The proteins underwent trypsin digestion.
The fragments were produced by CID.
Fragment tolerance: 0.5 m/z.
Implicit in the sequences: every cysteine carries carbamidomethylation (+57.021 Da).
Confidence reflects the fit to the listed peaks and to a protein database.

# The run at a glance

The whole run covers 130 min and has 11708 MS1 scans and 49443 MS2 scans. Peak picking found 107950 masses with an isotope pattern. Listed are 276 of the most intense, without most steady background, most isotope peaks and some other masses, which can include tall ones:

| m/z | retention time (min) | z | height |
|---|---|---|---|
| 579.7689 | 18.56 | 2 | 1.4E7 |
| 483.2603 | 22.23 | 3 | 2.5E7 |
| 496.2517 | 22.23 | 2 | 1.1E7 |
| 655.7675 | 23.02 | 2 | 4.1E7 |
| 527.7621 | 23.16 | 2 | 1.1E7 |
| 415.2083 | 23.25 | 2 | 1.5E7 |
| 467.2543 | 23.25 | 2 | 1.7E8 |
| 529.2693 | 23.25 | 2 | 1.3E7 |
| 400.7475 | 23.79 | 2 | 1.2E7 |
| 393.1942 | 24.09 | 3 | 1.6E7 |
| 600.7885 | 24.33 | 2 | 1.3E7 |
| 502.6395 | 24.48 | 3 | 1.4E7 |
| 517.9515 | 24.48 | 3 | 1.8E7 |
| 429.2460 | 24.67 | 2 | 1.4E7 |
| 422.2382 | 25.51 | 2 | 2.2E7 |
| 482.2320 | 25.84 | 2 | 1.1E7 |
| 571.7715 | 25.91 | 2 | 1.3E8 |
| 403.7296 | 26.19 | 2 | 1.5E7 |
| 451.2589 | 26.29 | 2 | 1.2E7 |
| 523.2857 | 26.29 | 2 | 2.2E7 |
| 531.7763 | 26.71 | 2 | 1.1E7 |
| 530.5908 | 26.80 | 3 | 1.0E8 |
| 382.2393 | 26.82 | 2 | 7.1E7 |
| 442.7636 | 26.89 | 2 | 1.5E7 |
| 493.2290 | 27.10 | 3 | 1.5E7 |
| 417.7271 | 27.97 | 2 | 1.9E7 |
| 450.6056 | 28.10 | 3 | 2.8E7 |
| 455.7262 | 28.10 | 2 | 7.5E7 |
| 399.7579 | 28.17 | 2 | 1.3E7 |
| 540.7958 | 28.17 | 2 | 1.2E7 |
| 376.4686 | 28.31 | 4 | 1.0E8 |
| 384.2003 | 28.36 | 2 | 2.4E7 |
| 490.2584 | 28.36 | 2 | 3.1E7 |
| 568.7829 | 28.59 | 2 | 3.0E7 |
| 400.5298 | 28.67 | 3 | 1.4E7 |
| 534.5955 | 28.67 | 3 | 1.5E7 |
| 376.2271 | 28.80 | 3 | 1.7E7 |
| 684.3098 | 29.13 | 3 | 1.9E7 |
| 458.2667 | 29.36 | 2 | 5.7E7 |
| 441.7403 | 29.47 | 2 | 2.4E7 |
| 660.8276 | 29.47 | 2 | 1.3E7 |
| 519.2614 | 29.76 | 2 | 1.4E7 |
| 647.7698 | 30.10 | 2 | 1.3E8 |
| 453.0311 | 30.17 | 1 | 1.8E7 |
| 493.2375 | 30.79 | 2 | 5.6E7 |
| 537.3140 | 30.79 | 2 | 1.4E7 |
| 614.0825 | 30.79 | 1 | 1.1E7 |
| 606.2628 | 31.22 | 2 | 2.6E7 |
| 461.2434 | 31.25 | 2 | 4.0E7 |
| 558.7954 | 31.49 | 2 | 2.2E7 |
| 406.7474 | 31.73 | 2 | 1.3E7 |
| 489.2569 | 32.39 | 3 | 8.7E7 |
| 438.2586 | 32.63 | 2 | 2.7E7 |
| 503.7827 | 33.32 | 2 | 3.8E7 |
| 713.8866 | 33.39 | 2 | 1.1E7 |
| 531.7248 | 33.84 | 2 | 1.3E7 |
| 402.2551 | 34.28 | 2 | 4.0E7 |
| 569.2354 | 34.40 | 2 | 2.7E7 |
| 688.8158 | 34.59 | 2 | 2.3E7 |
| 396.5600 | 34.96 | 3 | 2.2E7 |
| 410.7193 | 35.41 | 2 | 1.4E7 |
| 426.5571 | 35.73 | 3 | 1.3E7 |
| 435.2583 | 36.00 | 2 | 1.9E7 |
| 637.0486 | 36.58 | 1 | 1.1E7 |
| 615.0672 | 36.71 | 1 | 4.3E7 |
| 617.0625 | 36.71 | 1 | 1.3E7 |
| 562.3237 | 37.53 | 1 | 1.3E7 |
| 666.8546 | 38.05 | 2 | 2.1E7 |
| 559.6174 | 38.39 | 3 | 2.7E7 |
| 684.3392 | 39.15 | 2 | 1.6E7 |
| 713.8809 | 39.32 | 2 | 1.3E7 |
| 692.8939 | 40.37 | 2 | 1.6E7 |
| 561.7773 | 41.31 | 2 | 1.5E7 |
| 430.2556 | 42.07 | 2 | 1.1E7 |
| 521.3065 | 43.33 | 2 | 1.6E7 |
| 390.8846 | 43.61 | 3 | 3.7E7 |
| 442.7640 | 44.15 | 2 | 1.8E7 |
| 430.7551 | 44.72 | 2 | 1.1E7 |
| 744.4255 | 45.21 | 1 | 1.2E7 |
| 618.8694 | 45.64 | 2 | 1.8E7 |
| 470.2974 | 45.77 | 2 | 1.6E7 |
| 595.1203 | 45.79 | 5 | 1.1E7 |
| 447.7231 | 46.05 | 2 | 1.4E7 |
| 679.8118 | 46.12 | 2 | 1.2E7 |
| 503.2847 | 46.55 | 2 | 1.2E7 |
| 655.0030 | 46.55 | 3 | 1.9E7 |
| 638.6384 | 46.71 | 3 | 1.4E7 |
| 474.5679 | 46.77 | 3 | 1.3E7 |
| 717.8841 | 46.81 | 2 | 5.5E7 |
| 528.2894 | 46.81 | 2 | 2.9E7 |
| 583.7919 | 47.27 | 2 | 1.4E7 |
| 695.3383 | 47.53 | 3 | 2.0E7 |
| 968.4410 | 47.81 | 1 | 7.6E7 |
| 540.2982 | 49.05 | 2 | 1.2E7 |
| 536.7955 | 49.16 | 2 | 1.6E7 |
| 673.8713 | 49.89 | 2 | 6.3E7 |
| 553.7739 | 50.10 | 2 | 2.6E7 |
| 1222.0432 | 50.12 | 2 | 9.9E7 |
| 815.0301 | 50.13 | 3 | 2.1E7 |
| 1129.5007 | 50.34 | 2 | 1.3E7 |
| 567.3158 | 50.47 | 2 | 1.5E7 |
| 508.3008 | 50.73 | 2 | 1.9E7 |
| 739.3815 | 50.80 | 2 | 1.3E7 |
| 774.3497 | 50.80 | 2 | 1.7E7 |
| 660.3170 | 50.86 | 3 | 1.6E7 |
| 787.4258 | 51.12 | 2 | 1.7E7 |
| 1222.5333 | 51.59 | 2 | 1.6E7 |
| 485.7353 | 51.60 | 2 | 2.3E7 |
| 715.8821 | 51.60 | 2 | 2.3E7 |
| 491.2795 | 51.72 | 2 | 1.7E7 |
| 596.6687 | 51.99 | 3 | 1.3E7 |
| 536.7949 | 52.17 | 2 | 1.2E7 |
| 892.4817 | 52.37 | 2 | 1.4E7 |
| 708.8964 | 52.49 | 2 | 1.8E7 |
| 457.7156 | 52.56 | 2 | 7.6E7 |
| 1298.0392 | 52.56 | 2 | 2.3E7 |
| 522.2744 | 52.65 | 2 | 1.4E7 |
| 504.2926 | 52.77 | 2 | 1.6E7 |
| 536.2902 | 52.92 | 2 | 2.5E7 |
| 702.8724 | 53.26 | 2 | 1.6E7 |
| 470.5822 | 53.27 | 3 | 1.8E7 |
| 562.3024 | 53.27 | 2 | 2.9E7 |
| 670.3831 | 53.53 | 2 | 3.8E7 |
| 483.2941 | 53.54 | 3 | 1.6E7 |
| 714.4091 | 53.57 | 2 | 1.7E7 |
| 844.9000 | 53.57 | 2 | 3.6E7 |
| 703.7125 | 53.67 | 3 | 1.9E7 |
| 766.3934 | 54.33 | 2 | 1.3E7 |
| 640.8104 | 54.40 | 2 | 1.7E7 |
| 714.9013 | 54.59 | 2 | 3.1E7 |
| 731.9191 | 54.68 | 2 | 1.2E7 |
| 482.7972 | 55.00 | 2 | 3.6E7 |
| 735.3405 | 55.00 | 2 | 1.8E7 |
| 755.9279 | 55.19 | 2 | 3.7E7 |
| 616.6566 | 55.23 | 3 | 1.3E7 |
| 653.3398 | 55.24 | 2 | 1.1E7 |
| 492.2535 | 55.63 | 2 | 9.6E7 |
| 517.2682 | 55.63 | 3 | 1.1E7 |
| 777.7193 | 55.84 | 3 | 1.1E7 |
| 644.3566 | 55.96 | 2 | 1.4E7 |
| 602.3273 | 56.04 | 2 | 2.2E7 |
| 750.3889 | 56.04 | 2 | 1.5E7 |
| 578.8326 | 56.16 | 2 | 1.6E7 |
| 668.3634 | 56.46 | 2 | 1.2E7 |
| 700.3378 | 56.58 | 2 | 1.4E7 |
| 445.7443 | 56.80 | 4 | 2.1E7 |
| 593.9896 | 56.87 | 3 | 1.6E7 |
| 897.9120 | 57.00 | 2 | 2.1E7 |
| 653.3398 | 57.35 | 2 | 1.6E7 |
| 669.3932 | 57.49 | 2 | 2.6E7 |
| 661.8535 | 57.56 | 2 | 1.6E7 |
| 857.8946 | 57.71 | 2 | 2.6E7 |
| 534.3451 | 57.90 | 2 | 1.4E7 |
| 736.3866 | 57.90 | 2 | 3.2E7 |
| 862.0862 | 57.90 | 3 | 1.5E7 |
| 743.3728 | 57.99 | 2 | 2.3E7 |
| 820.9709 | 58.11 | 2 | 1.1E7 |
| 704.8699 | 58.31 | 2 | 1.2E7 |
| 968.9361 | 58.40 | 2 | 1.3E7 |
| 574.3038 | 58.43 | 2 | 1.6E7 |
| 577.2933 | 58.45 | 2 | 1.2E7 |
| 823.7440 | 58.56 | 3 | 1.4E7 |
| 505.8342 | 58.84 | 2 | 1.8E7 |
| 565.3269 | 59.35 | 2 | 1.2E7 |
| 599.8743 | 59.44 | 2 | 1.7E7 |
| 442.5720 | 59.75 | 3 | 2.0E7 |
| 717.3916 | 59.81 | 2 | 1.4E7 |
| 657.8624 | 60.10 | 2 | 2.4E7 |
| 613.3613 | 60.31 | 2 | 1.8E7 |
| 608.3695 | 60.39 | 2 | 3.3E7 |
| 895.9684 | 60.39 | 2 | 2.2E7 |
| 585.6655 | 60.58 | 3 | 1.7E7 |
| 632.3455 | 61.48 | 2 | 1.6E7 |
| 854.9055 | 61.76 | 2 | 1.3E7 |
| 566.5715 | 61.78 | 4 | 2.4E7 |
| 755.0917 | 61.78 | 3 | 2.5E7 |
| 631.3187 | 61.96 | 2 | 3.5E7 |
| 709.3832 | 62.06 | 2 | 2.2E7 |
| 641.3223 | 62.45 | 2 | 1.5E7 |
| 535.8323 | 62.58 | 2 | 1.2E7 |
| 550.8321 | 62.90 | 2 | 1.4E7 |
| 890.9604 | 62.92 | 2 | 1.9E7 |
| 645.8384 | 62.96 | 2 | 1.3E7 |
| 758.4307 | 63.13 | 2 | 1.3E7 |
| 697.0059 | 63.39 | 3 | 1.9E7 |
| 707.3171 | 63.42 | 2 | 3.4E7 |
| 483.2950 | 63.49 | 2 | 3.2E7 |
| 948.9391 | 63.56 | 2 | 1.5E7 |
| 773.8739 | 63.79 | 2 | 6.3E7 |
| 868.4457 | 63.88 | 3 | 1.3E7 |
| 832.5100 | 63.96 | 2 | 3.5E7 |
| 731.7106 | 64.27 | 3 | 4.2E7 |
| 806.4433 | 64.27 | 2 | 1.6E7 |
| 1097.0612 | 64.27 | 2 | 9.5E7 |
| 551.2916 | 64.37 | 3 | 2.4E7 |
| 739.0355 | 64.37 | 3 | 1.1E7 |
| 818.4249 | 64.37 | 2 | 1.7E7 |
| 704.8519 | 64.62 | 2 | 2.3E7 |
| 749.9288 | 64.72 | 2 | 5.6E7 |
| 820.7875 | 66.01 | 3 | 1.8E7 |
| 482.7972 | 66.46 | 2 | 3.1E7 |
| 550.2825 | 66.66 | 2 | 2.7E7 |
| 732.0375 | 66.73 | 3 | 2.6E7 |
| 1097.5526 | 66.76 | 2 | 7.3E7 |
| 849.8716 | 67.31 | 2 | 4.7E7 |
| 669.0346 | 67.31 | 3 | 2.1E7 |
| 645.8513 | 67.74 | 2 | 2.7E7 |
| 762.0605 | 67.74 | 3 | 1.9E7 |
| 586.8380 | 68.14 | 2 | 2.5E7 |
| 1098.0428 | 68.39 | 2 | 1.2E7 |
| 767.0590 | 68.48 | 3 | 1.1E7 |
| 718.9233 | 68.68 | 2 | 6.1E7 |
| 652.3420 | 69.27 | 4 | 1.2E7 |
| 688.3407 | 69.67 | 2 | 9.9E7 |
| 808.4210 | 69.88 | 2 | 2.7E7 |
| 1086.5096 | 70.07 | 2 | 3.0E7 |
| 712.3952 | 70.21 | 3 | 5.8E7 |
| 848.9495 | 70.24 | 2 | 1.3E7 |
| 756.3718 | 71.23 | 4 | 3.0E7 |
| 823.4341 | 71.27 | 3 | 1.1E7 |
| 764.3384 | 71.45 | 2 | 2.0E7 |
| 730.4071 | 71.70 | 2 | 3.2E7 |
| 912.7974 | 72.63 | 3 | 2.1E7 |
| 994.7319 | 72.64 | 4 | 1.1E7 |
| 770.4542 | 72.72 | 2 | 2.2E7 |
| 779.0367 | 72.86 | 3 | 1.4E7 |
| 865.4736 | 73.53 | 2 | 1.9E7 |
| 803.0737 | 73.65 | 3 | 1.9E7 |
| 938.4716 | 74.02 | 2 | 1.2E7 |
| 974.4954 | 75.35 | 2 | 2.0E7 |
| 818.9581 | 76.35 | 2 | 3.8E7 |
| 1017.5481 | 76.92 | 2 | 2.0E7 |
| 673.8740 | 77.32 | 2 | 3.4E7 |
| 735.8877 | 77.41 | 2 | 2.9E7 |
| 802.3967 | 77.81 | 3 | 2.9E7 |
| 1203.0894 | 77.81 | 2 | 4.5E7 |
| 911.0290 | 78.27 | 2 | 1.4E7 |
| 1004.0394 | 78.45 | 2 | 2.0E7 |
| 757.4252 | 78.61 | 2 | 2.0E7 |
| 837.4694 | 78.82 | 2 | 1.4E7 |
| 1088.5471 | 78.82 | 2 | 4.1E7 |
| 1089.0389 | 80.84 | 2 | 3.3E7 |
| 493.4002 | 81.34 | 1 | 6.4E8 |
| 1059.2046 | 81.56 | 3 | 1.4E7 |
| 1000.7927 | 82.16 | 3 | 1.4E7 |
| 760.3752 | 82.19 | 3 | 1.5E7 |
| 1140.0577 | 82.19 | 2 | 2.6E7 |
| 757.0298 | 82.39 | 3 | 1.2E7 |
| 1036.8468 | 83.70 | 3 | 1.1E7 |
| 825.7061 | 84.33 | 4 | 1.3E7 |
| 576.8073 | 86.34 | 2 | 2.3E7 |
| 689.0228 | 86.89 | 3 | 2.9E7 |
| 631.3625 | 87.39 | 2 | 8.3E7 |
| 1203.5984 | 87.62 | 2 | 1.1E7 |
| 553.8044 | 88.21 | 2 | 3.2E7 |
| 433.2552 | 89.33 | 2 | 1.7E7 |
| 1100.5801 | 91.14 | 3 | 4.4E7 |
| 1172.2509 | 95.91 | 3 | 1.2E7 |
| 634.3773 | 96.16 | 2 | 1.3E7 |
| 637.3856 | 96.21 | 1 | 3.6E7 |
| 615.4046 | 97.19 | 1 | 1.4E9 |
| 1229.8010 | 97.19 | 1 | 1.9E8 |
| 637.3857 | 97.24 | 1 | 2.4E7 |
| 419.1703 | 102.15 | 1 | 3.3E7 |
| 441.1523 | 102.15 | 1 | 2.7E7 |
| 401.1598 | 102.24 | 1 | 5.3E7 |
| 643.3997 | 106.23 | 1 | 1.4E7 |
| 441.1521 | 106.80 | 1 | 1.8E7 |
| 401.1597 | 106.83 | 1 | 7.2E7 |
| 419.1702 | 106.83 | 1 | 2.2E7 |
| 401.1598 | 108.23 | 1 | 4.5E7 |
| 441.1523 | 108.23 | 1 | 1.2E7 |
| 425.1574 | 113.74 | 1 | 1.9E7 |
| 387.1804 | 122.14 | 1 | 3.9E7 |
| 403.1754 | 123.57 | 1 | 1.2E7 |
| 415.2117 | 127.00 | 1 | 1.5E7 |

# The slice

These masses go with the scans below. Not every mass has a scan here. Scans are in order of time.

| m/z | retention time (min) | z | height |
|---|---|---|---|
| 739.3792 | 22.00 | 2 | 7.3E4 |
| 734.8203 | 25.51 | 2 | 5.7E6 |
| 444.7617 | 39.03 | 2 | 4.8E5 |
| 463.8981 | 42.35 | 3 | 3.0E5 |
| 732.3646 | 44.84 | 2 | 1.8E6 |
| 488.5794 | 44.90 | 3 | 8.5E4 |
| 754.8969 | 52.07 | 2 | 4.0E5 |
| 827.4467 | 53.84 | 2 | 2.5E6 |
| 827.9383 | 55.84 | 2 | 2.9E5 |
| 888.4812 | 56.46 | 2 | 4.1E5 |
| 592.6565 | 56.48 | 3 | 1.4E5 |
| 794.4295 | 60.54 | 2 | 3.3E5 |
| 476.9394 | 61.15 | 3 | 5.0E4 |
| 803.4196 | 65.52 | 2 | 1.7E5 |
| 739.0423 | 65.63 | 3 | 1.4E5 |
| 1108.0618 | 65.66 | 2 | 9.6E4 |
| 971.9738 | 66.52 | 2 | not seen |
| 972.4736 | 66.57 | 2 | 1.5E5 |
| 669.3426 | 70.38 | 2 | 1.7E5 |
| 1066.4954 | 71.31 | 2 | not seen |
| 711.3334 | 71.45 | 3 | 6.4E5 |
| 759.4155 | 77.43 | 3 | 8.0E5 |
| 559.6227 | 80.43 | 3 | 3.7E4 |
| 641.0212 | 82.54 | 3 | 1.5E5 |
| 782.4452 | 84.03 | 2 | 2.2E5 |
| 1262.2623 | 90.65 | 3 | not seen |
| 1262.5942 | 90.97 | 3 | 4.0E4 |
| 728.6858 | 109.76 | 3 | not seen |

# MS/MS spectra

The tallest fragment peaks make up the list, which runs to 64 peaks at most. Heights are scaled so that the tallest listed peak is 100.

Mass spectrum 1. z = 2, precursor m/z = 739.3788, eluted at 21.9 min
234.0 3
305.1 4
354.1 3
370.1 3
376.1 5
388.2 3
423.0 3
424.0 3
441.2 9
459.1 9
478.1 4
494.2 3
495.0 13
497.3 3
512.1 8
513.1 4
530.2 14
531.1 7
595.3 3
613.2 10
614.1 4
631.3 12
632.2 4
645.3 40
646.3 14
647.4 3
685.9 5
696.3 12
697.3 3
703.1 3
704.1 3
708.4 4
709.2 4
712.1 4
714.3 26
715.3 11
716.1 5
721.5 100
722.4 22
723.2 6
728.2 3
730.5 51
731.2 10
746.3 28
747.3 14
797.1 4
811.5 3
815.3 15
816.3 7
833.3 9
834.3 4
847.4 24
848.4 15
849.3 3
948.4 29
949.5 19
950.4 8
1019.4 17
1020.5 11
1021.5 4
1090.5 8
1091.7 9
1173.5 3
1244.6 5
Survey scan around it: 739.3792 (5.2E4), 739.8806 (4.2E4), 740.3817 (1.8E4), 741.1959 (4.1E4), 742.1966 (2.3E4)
Peptide: SSAAAAATTTPTAAASK
Conf.: 0.99
Marked peaks: 730.5 is precursor-H2O++; 645.3 is y7; 948.4 is y10; 746.3 is y8; 714.3 is b9-H2O; 847.4 is y9; 949.5 is y10 isotope; 1019.4 is y11; 848.4 is y9 isotope; 815.3 is b10-H2O; 530.2 is b7; 747.3 is y8 isotope; 646.3 is y7 isotope; 631.3 is b8; 696.3 is y16++; 1020.5 is y11 isotope; 715.3 is b9-H2O isotope; 613.2 is b8-H2O; 833.3 is b10; 441.2 is b6-H2O; 459.1 is b6; 1090.5 is y12; 512.1 is b7-H2O; 816.3 is b10-H2O isotope; 531.1 is b7 isotope; 376.1 is y4; 1244.6 is b15; 632.2 is b8 isotope; 305.1 is y3; 614.1 is b8-H2O isotope; 513.1 is b7-H2O isotope; 834.3 is b10 isotope; 728.2 is y8-H2O; 1173.5 is b14; 370.1 is b5-H2O; 234.0 is y2; 388.2 is b5

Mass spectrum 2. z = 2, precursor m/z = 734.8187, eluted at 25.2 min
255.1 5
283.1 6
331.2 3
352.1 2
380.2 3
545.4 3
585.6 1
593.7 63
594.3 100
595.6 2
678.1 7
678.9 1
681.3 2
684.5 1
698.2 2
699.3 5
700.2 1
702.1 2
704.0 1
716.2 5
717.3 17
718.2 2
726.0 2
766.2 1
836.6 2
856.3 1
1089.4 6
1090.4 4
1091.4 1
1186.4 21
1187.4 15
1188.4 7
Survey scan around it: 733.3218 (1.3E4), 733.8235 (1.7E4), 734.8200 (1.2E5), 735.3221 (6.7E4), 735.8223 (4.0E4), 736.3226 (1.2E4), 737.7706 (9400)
Peptide: GGPAPPPECCDGVR
Conf.: 0.90
Marked peaks: 593.7 is y10++; 1186.4 is y10; 1187.4 is y10 isotope; 1089.4 is y9; 283.1 is b4; 255.1 is a4; 1090.4 is y9 isotope; 380.2 is b5; 545.4 is y9++; 331.2 is y3; 726.0 is precursor-H2O++; 766.2 is y6

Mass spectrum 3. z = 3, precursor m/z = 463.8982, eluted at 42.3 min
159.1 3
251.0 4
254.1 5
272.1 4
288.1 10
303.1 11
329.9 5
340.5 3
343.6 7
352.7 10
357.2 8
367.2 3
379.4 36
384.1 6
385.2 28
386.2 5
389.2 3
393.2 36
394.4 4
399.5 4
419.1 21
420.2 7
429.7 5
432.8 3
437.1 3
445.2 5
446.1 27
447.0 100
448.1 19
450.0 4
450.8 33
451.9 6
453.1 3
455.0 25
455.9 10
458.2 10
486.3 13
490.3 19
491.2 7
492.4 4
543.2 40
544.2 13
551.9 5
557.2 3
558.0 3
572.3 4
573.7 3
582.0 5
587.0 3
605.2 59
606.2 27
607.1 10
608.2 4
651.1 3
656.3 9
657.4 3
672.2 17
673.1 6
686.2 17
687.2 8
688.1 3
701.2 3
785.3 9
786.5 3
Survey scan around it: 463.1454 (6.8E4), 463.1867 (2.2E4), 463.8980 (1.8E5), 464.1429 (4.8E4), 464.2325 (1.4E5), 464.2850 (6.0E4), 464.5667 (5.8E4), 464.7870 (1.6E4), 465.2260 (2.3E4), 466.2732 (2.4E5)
Peptide: IDRDDAVDAMLR
Conf.: 0.99
Marked peaks: 605.2 is y5; 543.2 is b10-H2O++ or b10-NH3++; 393.2 is b7++; 379.4 is y7-H2O++; 450.8 is b8++; 385.2 is b3; 446.1 is y8++; 606.2 is y5 isotope; 419.1 is y3; 490.3 is y4; 686.2 is b6; 486.3 is b9++; 303.1 is y5++; 352.7 is y6++; 288.1 is y2; 458.2 is precursor-H2O+++; 785.3 is b7; 687.2 is b6 isotope; 357.2 is a3; 420.2 is y3 isotope; 491.2 is y4 isotope; 386.2 is b3 isotope; 551.9 is b10++; 786.5 is b7 isotope; 367.2 is b3-H2O

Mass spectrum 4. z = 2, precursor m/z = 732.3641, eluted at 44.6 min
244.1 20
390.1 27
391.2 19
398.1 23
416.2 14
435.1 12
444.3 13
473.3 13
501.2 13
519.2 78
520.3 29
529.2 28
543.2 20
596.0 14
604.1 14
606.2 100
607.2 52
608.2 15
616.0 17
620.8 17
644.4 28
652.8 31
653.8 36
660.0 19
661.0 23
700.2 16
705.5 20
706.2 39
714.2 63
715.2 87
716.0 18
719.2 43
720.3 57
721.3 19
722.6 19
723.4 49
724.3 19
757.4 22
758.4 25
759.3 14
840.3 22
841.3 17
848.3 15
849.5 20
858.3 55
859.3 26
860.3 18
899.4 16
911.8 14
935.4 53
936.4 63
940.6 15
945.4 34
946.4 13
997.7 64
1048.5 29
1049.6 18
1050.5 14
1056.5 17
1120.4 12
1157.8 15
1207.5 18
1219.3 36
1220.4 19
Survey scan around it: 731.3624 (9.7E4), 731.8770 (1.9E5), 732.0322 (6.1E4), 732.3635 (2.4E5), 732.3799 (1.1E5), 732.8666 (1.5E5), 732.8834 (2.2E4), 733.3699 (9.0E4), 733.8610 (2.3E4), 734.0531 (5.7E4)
Peptide: SAVSALSEISENEK
Conf.: 0.99
Marked peaks: 606.2 is y5; 519.2 is y4; 858.3 is b9; 935.4 is y8; 607.2 is y5 isotope; 723.4 is precursor-H2O++; 719.2 is y6; 653.8 is y12++; 945.4 is b10; 1048.5 is y9; 520.3 is y4 isotope; 529.2 is b6; 390.1 is y3; 859.3 is b9 isotope; 398.1 is b5-H2O; 840.3 is b9-H2O; 1049.6 is y9 isotope; 1056.5 is b11-H2O; 848.3 is y7; 416.2 is b5; 501.2 is y4-H2O or a6; 946.4 is b10 isotope

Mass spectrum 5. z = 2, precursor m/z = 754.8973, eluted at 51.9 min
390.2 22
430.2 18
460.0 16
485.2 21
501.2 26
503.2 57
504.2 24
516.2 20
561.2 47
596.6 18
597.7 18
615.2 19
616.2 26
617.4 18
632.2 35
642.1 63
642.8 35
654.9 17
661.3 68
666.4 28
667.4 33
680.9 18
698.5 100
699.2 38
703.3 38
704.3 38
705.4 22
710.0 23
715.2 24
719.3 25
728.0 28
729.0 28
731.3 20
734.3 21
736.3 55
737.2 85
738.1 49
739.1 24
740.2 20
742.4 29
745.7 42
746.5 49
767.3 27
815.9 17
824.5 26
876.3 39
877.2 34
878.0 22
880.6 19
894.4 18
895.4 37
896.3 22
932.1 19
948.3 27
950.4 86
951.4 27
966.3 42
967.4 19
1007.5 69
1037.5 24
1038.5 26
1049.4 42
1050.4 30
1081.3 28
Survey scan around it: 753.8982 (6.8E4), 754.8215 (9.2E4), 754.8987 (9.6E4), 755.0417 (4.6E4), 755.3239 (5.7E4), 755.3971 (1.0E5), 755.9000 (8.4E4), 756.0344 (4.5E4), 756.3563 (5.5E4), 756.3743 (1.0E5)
Peptide: LPGGFAAQTYIGTGR
Conf.: 0.99
Marked peaks: 698.5 is y14++; 503.2 is y5; 745.7 is precursor-H2O++; 966.3 is y9; 895.4 is y8; 742.4 is b8; 666.4 is y6; 767.3 is y7; 504.2 is y5 isotope; 1037.5 is y10; 896.3 is y8 isotope; 390.2 is y4; 485.2 is y5-H2O; 967.4 is y9 isotope

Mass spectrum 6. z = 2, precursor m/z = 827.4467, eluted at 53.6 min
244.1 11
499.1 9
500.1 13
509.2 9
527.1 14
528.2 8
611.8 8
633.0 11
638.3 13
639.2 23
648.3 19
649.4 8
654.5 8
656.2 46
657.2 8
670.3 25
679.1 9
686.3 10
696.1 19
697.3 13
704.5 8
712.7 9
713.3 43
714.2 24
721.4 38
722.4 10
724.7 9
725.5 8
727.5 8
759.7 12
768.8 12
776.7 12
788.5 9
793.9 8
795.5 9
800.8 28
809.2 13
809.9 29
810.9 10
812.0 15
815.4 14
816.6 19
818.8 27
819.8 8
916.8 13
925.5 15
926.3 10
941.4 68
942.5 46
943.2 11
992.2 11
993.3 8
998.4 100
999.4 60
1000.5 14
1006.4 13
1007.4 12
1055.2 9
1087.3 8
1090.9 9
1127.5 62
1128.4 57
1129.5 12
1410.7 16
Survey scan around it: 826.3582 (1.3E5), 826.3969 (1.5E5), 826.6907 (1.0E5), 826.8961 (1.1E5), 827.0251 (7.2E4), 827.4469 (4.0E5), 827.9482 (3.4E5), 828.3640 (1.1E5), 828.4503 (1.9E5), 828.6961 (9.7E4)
Peptide: LVNSLEGPPVFEQPK
Conf.: 0.99
Marked peaks: 998.4 is y9; 941.4 is y8; 1127.5 is y10; 999.4 is y9 isotope; 942.5 is y8 isotope; 656.2 is b6; 713.3 is b7; 721.4 is y13++; 714.2 is b7 isotope; 639.2 is b6-NH3; 648.3 is y5; 1410.7 is b13; 527.1 is b5; 638.3 is b6-H2O; 1006.4 is b10; 244.1 is y2; 509.2 is b5-H2O; 649.4 is y5 isotope; 657.2 is b6 isotope

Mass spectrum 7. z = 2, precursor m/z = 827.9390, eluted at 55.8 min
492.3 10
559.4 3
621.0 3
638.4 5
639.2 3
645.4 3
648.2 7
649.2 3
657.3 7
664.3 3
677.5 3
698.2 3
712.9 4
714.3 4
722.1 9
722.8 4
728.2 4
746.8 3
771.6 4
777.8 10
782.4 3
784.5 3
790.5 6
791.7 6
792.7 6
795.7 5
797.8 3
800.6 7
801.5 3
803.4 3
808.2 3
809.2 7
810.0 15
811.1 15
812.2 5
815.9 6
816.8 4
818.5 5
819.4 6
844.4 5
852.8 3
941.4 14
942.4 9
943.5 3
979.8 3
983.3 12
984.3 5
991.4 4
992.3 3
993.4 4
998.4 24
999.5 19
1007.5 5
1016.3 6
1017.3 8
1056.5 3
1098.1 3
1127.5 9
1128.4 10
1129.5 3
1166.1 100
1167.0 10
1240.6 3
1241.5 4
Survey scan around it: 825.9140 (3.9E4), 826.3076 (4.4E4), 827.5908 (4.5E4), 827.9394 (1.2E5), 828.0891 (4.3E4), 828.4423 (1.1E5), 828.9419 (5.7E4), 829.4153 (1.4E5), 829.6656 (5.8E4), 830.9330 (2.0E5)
Against scan 6, the neutral mass is about 0.98 Da heavier. The peaks in common include scan 6's y5, y8, y9 and y10.
Peptide: LVN(deam)SLEGPPVFEQPK
Conf.: 0.95
Marked peaks: 998.4 is y9; 999.5 is y9 isotope; 941.4 is y8; 1127.5 is y10; 942.4 is y8 isotope; 722.1 is y13++; 648.2 is y5; 657.3 is b6; 844.4 is y7; 1007.5 is b10; 714.3 is b7; 664.3 is y12++; 649.2 is y5 isotope; 1240.6 is y11

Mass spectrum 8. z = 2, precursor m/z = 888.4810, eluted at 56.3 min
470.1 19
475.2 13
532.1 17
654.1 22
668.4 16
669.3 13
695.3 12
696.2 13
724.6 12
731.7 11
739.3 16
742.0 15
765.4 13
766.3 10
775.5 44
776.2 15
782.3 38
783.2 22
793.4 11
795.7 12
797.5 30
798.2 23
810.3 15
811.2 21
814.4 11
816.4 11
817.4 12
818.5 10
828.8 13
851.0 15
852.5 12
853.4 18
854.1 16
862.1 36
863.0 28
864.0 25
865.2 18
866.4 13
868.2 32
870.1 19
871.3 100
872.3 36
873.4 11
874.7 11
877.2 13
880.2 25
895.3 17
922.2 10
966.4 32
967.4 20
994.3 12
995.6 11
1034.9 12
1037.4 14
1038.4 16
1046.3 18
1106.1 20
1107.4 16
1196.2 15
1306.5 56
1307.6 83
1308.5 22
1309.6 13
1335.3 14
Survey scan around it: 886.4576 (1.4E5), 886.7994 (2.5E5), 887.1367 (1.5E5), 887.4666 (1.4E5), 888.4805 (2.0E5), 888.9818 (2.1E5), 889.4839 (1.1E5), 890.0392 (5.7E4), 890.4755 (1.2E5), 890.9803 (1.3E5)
Peptide: IINEPTAAALSYGLTNK
Conf.: 0.99
Marked peaks: 1306.5 is y13; 775.5 is y15++; 782.3 is y7; 966.4 is y9; 654.1 is y13++; 783.2 is y7 isotope; 967.4 is y9 isotope; 470.1 is b4; 895.3 is y8; 532.1 is y5; 739.3 is b7; 668.4 is b6; 810.3 is b8; 1037.4 is y10; 765.4 is y7-NH3; 475.2 is y4; 695.3 is y6; 994.3 is b10; 793.4 is b8-NH3

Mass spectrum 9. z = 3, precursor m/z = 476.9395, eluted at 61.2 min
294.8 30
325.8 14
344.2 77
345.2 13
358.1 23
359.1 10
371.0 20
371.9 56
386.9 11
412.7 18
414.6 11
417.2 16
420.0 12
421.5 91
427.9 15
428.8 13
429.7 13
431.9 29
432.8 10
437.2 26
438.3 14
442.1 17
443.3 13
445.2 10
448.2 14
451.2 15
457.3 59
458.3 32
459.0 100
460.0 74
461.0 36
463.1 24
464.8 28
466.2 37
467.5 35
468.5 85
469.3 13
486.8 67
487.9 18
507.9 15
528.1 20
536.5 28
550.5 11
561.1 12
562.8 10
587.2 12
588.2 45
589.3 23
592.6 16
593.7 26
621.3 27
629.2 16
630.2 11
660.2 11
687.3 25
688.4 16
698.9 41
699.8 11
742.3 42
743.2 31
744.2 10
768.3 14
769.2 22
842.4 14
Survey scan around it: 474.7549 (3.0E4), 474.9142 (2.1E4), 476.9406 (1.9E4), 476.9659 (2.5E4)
Peptide: RPFDLLVMVNPK
Conf.: 0.98
Marked peaks: 421.5 is b7++; 344.2 is y6++; 486.8 is b8++; 457.3 is y4; 371.9 is b6++; 588.2 is y5; 742.3 is b6; 536.5 is b9++; 687.3 is y6; 589.3 is y5 isotope; 358.1 is y3; 629.2 is b5

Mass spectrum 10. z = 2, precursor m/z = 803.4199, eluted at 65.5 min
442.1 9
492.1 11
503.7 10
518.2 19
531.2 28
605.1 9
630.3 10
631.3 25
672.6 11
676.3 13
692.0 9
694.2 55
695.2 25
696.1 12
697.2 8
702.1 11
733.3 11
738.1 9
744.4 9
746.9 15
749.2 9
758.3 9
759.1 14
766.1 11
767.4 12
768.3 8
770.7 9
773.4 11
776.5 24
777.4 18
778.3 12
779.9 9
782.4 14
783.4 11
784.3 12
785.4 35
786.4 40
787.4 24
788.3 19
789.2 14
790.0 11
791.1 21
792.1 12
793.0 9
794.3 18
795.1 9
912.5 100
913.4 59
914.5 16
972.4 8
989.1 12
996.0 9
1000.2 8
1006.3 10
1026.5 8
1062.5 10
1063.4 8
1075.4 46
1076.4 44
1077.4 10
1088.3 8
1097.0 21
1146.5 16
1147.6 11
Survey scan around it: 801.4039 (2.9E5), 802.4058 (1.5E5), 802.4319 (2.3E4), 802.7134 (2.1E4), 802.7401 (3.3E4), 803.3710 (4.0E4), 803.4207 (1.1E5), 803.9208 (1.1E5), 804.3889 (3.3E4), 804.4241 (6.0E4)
Peptide: AMADAAYPALILETR
Conf.: 0.99
Marked peaks: 912.5 is y8; 913.4 is y8 isotope; 694.2 is b7; 1075.4 is y9; 531.2 is b6; 695.2 is b7 isotope; 631.3 is y5; 518.2 is y4; 794.3 is precursor-H2O++; 1146.5 is y10; 1147.6 is y10 isotope; 744.4 is y6; 442.1 is b5-H2O

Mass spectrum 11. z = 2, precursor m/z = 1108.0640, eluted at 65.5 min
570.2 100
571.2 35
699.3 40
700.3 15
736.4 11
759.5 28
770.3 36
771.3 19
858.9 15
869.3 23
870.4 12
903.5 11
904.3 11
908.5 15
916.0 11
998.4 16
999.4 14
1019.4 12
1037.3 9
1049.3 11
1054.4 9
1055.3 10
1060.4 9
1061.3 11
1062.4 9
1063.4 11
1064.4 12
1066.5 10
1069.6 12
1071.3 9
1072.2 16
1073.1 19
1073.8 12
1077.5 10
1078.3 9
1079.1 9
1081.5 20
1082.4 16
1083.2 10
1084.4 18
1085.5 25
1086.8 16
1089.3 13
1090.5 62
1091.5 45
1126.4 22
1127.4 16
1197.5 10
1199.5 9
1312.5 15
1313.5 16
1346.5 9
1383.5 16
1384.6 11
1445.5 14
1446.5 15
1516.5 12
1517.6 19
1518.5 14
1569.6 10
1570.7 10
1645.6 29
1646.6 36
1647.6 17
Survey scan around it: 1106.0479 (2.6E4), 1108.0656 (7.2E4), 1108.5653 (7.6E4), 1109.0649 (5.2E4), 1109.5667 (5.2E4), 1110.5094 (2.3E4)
Peptide: FVSQLAWADAGAEVAEPQVAR
Conf.: 0.99
Marked peaks: 570.2 is y5; 699.3 is y6; 1646.6 is b16 isotope; 770.3 is y7; 571.2 is y5 isotope; 1645.6 is b16; 869.3 is y8; 1126.4 is y11; 771.3 is y7 isotope; 998.4 is y9; 1127.4 is y11 isotope; 1383.5 is y14; 1312.5 is y13; 700.3 is y6 isotope; 1446.5 is b14 isotope; 1445.5 is b14; 1089.3 is b10; 870.4 is y8 isotope; 1516.5 is b15; 903.5 is b8; 1384.6 is y14 isotope; 1197.5 is y12; 1569.6 is y15; 1570.7 is y15 isotope; 1346.5 is b13; 1199.5 is b12-H2O

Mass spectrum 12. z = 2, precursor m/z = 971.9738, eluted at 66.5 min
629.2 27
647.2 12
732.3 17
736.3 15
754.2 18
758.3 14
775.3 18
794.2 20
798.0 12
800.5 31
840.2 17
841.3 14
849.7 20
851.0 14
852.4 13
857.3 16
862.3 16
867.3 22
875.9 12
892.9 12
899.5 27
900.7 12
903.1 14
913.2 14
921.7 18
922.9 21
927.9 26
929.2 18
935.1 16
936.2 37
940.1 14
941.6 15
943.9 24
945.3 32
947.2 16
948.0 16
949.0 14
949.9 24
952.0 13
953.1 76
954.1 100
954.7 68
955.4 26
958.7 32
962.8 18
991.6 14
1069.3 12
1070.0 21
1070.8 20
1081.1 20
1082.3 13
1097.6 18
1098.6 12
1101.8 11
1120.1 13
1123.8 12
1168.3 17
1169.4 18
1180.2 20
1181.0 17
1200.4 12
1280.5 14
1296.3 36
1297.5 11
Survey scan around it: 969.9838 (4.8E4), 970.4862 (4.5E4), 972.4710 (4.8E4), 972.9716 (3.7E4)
Peptide: DFVATLQSDSFQQEISK
Conf.: 0.90
Marked peaks: 1296.3 is y11; 775.3 is b7; 732.3 is y6; 758.3 is b7-NH3; 647.2 is b6; 1297.5 is y11 isotope

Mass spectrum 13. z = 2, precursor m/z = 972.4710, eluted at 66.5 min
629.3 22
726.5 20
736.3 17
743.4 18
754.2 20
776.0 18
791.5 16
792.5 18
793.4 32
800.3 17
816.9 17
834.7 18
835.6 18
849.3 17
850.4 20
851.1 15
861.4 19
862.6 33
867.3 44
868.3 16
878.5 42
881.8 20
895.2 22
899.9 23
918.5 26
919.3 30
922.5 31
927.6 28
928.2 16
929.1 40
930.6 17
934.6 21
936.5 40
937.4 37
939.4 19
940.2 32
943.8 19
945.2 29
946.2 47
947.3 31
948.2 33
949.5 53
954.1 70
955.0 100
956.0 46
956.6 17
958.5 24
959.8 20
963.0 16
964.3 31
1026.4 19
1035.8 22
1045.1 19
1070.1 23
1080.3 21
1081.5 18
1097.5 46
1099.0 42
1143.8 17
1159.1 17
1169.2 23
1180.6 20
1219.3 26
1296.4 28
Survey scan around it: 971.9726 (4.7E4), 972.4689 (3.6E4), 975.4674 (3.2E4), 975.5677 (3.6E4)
Peptide: none found

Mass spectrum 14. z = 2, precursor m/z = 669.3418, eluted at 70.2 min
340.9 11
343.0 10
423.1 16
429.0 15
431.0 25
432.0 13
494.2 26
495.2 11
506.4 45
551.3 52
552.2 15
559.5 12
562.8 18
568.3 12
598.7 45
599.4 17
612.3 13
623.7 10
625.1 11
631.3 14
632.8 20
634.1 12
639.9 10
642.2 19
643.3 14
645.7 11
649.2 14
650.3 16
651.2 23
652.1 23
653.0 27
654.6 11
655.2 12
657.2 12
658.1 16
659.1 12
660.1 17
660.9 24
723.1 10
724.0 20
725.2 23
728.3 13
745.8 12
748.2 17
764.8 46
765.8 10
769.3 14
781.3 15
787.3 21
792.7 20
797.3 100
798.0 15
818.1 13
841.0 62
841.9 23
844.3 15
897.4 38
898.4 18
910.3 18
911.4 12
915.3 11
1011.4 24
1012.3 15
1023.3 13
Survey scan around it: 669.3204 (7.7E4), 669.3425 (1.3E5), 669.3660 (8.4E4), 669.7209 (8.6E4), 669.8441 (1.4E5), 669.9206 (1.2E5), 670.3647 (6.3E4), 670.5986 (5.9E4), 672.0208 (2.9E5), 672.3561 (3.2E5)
Peptide: GASVLEMVGAFEK
Conf.: 0.99
Marked peaks: 551.3 is y5; 897.4 is b10-H2O; 494.2 is y4; 787.3 is b8; 910.3 is y8; 898.4 is b10-H2O isotope; 650.3 is y6; 423.1 is y3; 552.2 is y5 isotope; 844.3 is b9; 781.3 is y7; 769.3 is b8-H2O; 1023.3 is y9; 911.4 is y8 isotope; 495.2 is y4 isotope; 915.3 is b10

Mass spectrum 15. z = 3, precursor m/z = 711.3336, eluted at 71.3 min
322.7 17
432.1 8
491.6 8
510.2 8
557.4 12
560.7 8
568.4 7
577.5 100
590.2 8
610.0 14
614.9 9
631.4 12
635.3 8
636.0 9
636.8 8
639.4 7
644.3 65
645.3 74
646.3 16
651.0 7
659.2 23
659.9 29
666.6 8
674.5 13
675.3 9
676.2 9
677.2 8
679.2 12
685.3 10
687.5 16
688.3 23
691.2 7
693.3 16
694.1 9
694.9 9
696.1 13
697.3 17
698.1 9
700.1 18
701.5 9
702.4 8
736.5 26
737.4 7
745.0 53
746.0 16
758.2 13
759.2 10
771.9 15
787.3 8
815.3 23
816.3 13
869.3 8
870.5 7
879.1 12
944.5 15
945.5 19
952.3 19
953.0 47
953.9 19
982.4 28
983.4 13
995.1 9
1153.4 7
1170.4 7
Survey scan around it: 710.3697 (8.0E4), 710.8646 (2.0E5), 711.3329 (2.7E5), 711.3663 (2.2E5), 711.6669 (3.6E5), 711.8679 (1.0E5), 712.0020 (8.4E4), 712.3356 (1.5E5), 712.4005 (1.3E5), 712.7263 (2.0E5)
Peptide: DIFDVEGHVTGFGNPDWAR
Conf.: 0.99
Marked peaks: 644.3 is y5; 745.0 is b14++; 815.3 is y7; 659.2 is b12++; 952.3 is y17++; 322.7 is y5++; 771.9 is y14++; 758.2 is y6; 816.3 is y7 isotope; 557.4 is b10++; 879.1 is y16++; 635.3 is y17+++; 590.2 is b5; 560.7 is y10++; 432.1 is y3; 510.2 is y9++; 691.2 is a6; 1170.4 is b11

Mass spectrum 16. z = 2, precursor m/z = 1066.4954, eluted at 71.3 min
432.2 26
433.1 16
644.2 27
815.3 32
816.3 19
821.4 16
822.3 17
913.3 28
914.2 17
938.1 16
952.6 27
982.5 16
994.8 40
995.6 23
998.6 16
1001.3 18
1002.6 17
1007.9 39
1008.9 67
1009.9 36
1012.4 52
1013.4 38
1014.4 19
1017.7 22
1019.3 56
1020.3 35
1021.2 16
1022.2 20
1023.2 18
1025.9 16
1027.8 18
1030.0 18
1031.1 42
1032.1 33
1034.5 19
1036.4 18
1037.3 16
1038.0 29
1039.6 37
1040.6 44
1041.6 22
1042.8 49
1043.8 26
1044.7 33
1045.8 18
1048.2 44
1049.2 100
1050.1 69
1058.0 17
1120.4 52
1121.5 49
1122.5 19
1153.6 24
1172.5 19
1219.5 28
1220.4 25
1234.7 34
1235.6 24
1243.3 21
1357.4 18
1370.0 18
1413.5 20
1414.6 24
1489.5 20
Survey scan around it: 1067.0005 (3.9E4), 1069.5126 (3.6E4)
Same neutral mass as scan 15, in a different charge state and at about the same time. Recurring here: that scan's y3, y5, y7 and y17++.
Peptide: DIFDVEGHVTGFGNPDWAR
Conf.: 0.99
Marked peaks: 1008.9 is y18++; 1019.3 is y9; 1120.4 is y10; 1012.4 is b9; 1013.4 is b9 isotope; 1020.3 is y9 isotope; 815.3 is y7; 1219.5 is y11; 913.3 is b8; 644.2 is y5; 952.6 is y17++; 432.2 is y3; 1220.4 is y11 isotope; 1413.5 is y13; 816.3 is y7 isotope; 914.2 is b8 isotope; 821.4 is y15++

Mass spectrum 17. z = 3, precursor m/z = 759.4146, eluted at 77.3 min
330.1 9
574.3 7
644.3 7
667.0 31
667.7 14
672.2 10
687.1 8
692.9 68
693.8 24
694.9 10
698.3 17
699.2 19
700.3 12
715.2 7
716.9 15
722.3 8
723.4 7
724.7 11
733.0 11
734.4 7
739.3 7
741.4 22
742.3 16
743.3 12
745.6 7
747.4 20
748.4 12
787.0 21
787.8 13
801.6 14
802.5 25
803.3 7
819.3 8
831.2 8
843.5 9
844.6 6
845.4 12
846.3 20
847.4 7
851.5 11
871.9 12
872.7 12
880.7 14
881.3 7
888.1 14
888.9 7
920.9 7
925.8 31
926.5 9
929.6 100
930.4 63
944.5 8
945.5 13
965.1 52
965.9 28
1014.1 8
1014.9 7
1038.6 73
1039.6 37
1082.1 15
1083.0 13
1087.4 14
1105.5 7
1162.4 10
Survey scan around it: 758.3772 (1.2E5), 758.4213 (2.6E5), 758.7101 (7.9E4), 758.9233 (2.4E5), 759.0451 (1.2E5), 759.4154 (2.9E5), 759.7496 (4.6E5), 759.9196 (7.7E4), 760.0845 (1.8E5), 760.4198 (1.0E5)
Peptide: LSFAN(deam)GLWVDQTLPLKPTFK
Conf.: 0.98
Marked peaks: 929.6 is y16++; 1038.6 is y18++; 692.9 is y18+++; 965.1 is y17++; 787.0 is y13++; 1082.1 is y19++; 871.9 is y15++; 330.1 is b3-H2O; 926.5 is y8-NH3; 843.5 is y14++; 574.3 is b6-NH3; 644.3 is y11++

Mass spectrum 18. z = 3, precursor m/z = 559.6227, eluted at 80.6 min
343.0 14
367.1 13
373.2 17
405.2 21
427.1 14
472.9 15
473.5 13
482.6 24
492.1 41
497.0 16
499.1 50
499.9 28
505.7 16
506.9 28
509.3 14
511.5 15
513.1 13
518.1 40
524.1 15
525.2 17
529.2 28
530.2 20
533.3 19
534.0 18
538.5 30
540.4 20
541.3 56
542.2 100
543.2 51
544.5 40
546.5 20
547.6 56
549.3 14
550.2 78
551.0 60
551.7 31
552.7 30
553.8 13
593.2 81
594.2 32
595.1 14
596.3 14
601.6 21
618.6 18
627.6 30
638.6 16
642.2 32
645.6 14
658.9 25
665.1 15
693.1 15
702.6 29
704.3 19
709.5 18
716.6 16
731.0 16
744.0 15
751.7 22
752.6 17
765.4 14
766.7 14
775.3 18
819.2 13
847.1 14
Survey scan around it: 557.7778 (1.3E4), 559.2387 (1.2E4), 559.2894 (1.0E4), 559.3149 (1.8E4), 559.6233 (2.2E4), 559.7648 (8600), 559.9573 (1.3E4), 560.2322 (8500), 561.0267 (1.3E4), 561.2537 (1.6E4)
Peptide: TDQLALAEELTSMVR
Conf.: 0.98
Marked peaks: 593.2 is y5; 492.1 is y4; 518.1 is y9++; 594.2 is y5 isotope; 642.2 is b6; 529.2 is b5; 751.7 is b14++; 405.2 is y3; 731.0 is y13++

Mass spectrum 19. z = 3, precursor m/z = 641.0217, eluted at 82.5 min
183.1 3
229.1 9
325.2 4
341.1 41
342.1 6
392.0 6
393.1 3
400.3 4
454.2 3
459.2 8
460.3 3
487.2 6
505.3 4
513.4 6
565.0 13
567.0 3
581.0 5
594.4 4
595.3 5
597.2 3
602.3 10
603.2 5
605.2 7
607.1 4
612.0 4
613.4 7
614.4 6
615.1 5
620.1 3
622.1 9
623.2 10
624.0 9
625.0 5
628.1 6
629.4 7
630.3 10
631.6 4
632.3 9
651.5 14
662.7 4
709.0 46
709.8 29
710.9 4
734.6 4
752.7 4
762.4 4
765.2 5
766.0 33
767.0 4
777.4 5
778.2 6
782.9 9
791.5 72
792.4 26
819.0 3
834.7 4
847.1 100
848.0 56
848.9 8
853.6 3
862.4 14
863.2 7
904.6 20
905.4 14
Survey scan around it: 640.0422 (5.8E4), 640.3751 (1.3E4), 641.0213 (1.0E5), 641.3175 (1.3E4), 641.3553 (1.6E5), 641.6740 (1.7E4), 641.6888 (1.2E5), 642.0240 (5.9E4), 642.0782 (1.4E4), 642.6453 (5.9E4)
Peptide: LDYLDLYLIHFPVATK
Conf.: 0.98
Marked peaks: 847.1 is y14++; 709.0 is y12++; 904.6 is y15++; 651.5 is y11++; 565.0 is y14+++; 630.3 is b10++; 602.3 is b5-H2O; 229.1 is b2; 392.0 is b3; 513.4 is y9++; 603.2 is b5-H2O isotope

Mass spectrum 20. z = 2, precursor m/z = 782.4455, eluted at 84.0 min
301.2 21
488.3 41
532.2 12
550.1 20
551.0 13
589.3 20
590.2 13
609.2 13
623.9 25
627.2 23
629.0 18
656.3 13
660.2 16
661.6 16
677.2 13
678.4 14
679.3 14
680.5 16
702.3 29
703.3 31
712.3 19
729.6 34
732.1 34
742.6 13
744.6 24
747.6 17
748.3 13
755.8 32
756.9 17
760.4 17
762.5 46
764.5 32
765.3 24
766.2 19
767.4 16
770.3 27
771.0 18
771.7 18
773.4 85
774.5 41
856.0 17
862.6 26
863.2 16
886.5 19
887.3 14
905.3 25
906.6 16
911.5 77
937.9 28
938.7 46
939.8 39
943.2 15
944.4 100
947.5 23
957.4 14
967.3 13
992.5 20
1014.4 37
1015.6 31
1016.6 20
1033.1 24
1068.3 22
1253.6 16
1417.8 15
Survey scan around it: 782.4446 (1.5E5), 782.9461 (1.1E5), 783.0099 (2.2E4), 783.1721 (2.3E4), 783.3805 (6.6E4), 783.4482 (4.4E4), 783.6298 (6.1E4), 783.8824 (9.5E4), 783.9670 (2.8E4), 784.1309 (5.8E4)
Peptide: MATFVGAIAITDLIK
Conf.: 0.99
Marked peaks: 488.3 is y4; 1014.4 is y10; 702.3 is y6; 862.6 is b9; 589.3 is y5 or b6-H2O; 550.1 is b5; 886.5 is y8; 660.2 is b7-H2O; 1417.8 is b14; 957.4 is b10-H2O or y9; 678.4 is b7; 887.3 is y8 isotope; 532.2 is b5-H2O

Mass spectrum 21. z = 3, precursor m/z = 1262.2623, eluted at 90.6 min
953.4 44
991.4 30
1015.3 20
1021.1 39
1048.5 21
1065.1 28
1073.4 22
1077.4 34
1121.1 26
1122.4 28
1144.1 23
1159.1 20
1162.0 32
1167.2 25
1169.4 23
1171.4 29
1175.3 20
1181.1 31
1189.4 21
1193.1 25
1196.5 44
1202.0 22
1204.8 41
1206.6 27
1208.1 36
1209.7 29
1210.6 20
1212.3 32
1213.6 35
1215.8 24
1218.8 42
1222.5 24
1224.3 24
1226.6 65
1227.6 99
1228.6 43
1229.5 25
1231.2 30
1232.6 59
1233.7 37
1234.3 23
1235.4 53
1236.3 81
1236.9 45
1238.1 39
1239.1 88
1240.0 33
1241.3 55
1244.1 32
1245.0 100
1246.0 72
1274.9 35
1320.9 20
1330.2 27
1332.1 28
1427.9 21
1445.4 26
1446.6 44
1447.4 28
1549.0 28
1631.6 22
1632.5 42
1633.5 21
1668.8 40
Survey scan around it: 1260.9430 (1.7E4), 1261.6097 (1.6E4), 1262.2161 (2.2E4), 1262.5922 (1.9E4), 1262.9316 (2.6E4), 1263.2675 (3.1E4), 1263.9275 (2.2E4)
Peptide: LGYQCPDHVNPAEFLADLISVDYSSSDTIQSSQK
Conf.: 0.60
Marked peaks: 1668.8 is b30++; 1021.1 is b18++; 1077.4 is b19++; 1445.4 is y13; 1121.1 is b20++; 1631.6 is y15

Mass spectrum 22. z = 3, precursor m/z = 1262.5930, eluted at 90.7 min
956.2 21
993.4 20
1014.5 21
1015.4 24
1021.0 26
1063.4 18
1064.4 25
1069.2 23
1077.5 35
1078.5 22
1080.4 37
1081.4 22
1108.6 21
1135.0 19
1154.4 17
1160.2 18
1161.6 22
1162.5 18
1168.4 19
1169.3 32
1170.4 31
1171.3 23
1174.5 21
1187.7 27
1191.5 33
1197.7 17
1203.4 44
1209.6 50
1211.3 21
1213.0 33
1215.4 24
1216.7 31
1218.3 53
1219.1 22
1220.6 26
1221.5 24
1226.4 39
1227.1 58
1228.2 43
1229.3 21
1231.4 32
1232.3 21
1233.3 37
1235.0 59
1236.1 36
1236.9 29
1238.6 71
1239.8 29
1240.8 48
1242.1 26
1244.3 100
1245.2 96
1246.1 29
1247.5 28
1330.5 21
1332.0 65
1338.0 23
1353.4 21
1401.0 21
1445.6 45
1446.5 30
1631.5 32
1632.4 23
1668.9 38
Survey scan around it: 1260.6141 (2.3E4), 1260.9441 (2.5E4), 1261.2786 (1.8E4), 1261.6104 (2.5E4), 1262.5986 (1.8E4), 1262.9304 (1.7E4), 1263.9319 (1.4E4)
Peptide: LGYQCPDHVNPAEFLADLISVDYSSSDTIQSSQK selected as M+1
Conf.: 0.60
Marked peaks: 1445.6 is y13; 1668.9 is b30++; 1080.4 is y10; 1077.5 is b19++; 1631.5 is y15; 1446.5 is y13 isotope; 1021.0 is b18++; 1632.4 is y15 isotope; 1161.6 is b21-H2O++; 1081.4 is y10 isotope; 1108.6 is y30+++; 1353.4 is b24++; 1330.5 is y12; 993.4 is y9; 1063.4 is y10-NH3

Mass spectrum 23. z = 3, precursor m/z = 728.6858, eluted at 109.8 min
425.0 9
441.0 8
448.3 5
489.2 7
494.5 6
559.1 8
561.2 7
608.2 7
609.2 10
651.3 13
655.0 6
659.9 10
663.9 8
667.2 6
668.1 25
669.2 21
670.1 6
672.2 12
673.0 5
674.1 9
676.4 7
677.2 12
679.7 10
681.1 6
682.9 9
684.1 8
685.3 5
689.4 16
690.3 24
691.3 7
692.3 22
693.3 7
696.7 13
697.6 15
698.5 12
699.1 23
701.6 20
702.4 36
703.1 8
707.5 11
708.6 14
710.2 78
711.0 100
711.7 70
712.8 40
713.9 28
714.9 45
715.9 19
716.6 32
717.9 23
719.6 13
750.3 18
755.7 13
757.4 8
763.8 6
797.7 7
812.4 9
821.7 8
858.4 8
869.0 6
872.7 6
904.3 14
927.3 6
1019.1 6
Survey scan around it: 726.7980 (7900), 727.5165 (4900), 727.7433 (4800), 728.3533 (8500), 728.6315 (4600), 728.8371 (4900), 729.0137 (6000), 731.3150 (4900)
Peptide: QDDGPYPTELMDFLIAMVK selected as M+1
Conf.: 0.30
Close rivals: Q(deam)DDGPYPTELMDFLIAMVK - 0.25
Deamidation and a 13C precursor both add about 1 Da.
Marked peaks, taking the likeliest candidate: 559.1 is b10++; 676.4 is b6; 448.3 is y4

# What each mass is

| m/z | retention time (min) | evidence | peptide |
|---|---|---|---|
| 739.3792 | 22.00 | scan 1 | SSAAAAATTTPTAAASK |
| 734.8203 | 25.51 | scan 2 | GGPAPPPECCDGVR |
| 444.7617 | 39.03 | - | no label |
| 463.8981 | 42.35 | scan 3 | IDRDDAVDAMLR |
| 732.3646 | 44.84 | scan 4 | SAVSALSEISENEK |
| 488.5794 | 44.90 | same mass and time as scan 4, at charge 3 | SAVSALSEISENEK |
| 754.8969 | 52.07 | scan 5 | LPGGFAAQTYIGTGR |
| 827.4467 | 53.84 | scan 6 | LVNSLEGPPVFEQPK |
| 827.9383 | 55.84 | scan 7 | LVN(deam)SLEGPPVFEQPK |
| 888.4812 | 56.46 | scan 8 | IINEPTAAALSYGLTNK |
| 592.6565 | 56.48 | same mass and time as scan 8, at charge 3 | IINEPTAAALSYGLTNK |
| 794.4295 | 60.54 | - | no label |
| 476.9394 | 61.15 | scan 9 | RPFDLLVMVNPK |
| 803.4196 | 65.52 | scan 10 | AMADAAYPALILETR |
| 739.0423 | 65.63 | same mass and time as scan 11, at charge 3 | FVSQLAWADAGAEVAEPQVAR |
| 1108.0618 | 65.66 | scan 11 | FVSQLAWADAGAEVAEPQVAR |
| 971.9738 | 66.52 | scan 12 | DFVATLQSDSFQQEISK |
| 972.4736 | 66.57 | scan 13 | no label |
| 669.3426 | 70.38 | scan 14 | GASVLEMVGAFEK |
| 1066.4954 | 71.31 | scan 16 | DIFDVEGHVTGFGNPDWAR |
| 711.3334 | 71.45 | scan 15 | DIFDVEGHVTGFGNPDWAR |
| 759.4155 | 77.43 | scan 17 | LSFAN(deam)GLWVDQTLPLKPTFK |
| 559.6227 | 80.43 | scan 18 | TDQLALAEELTSMVR |
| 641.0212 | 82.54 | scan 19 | LDYLDLYLIHFPVATK |
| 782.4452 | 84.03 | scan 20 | MATFVGAIAITDLIK |
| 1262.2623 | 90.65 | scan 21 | LGYQCPDHVNPAEFLADLISVDYSSSDTIQSSQK (uncertain) |
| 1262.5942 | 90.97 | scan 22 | LGYQCPDHVNPAEFLADLISVDYSSSDTIQSSQK selected as M+1 (uncertain) |
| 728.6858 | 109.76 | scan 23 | QDDGPYPTELMDFLIAMVK selected as M+1 (only a guess) |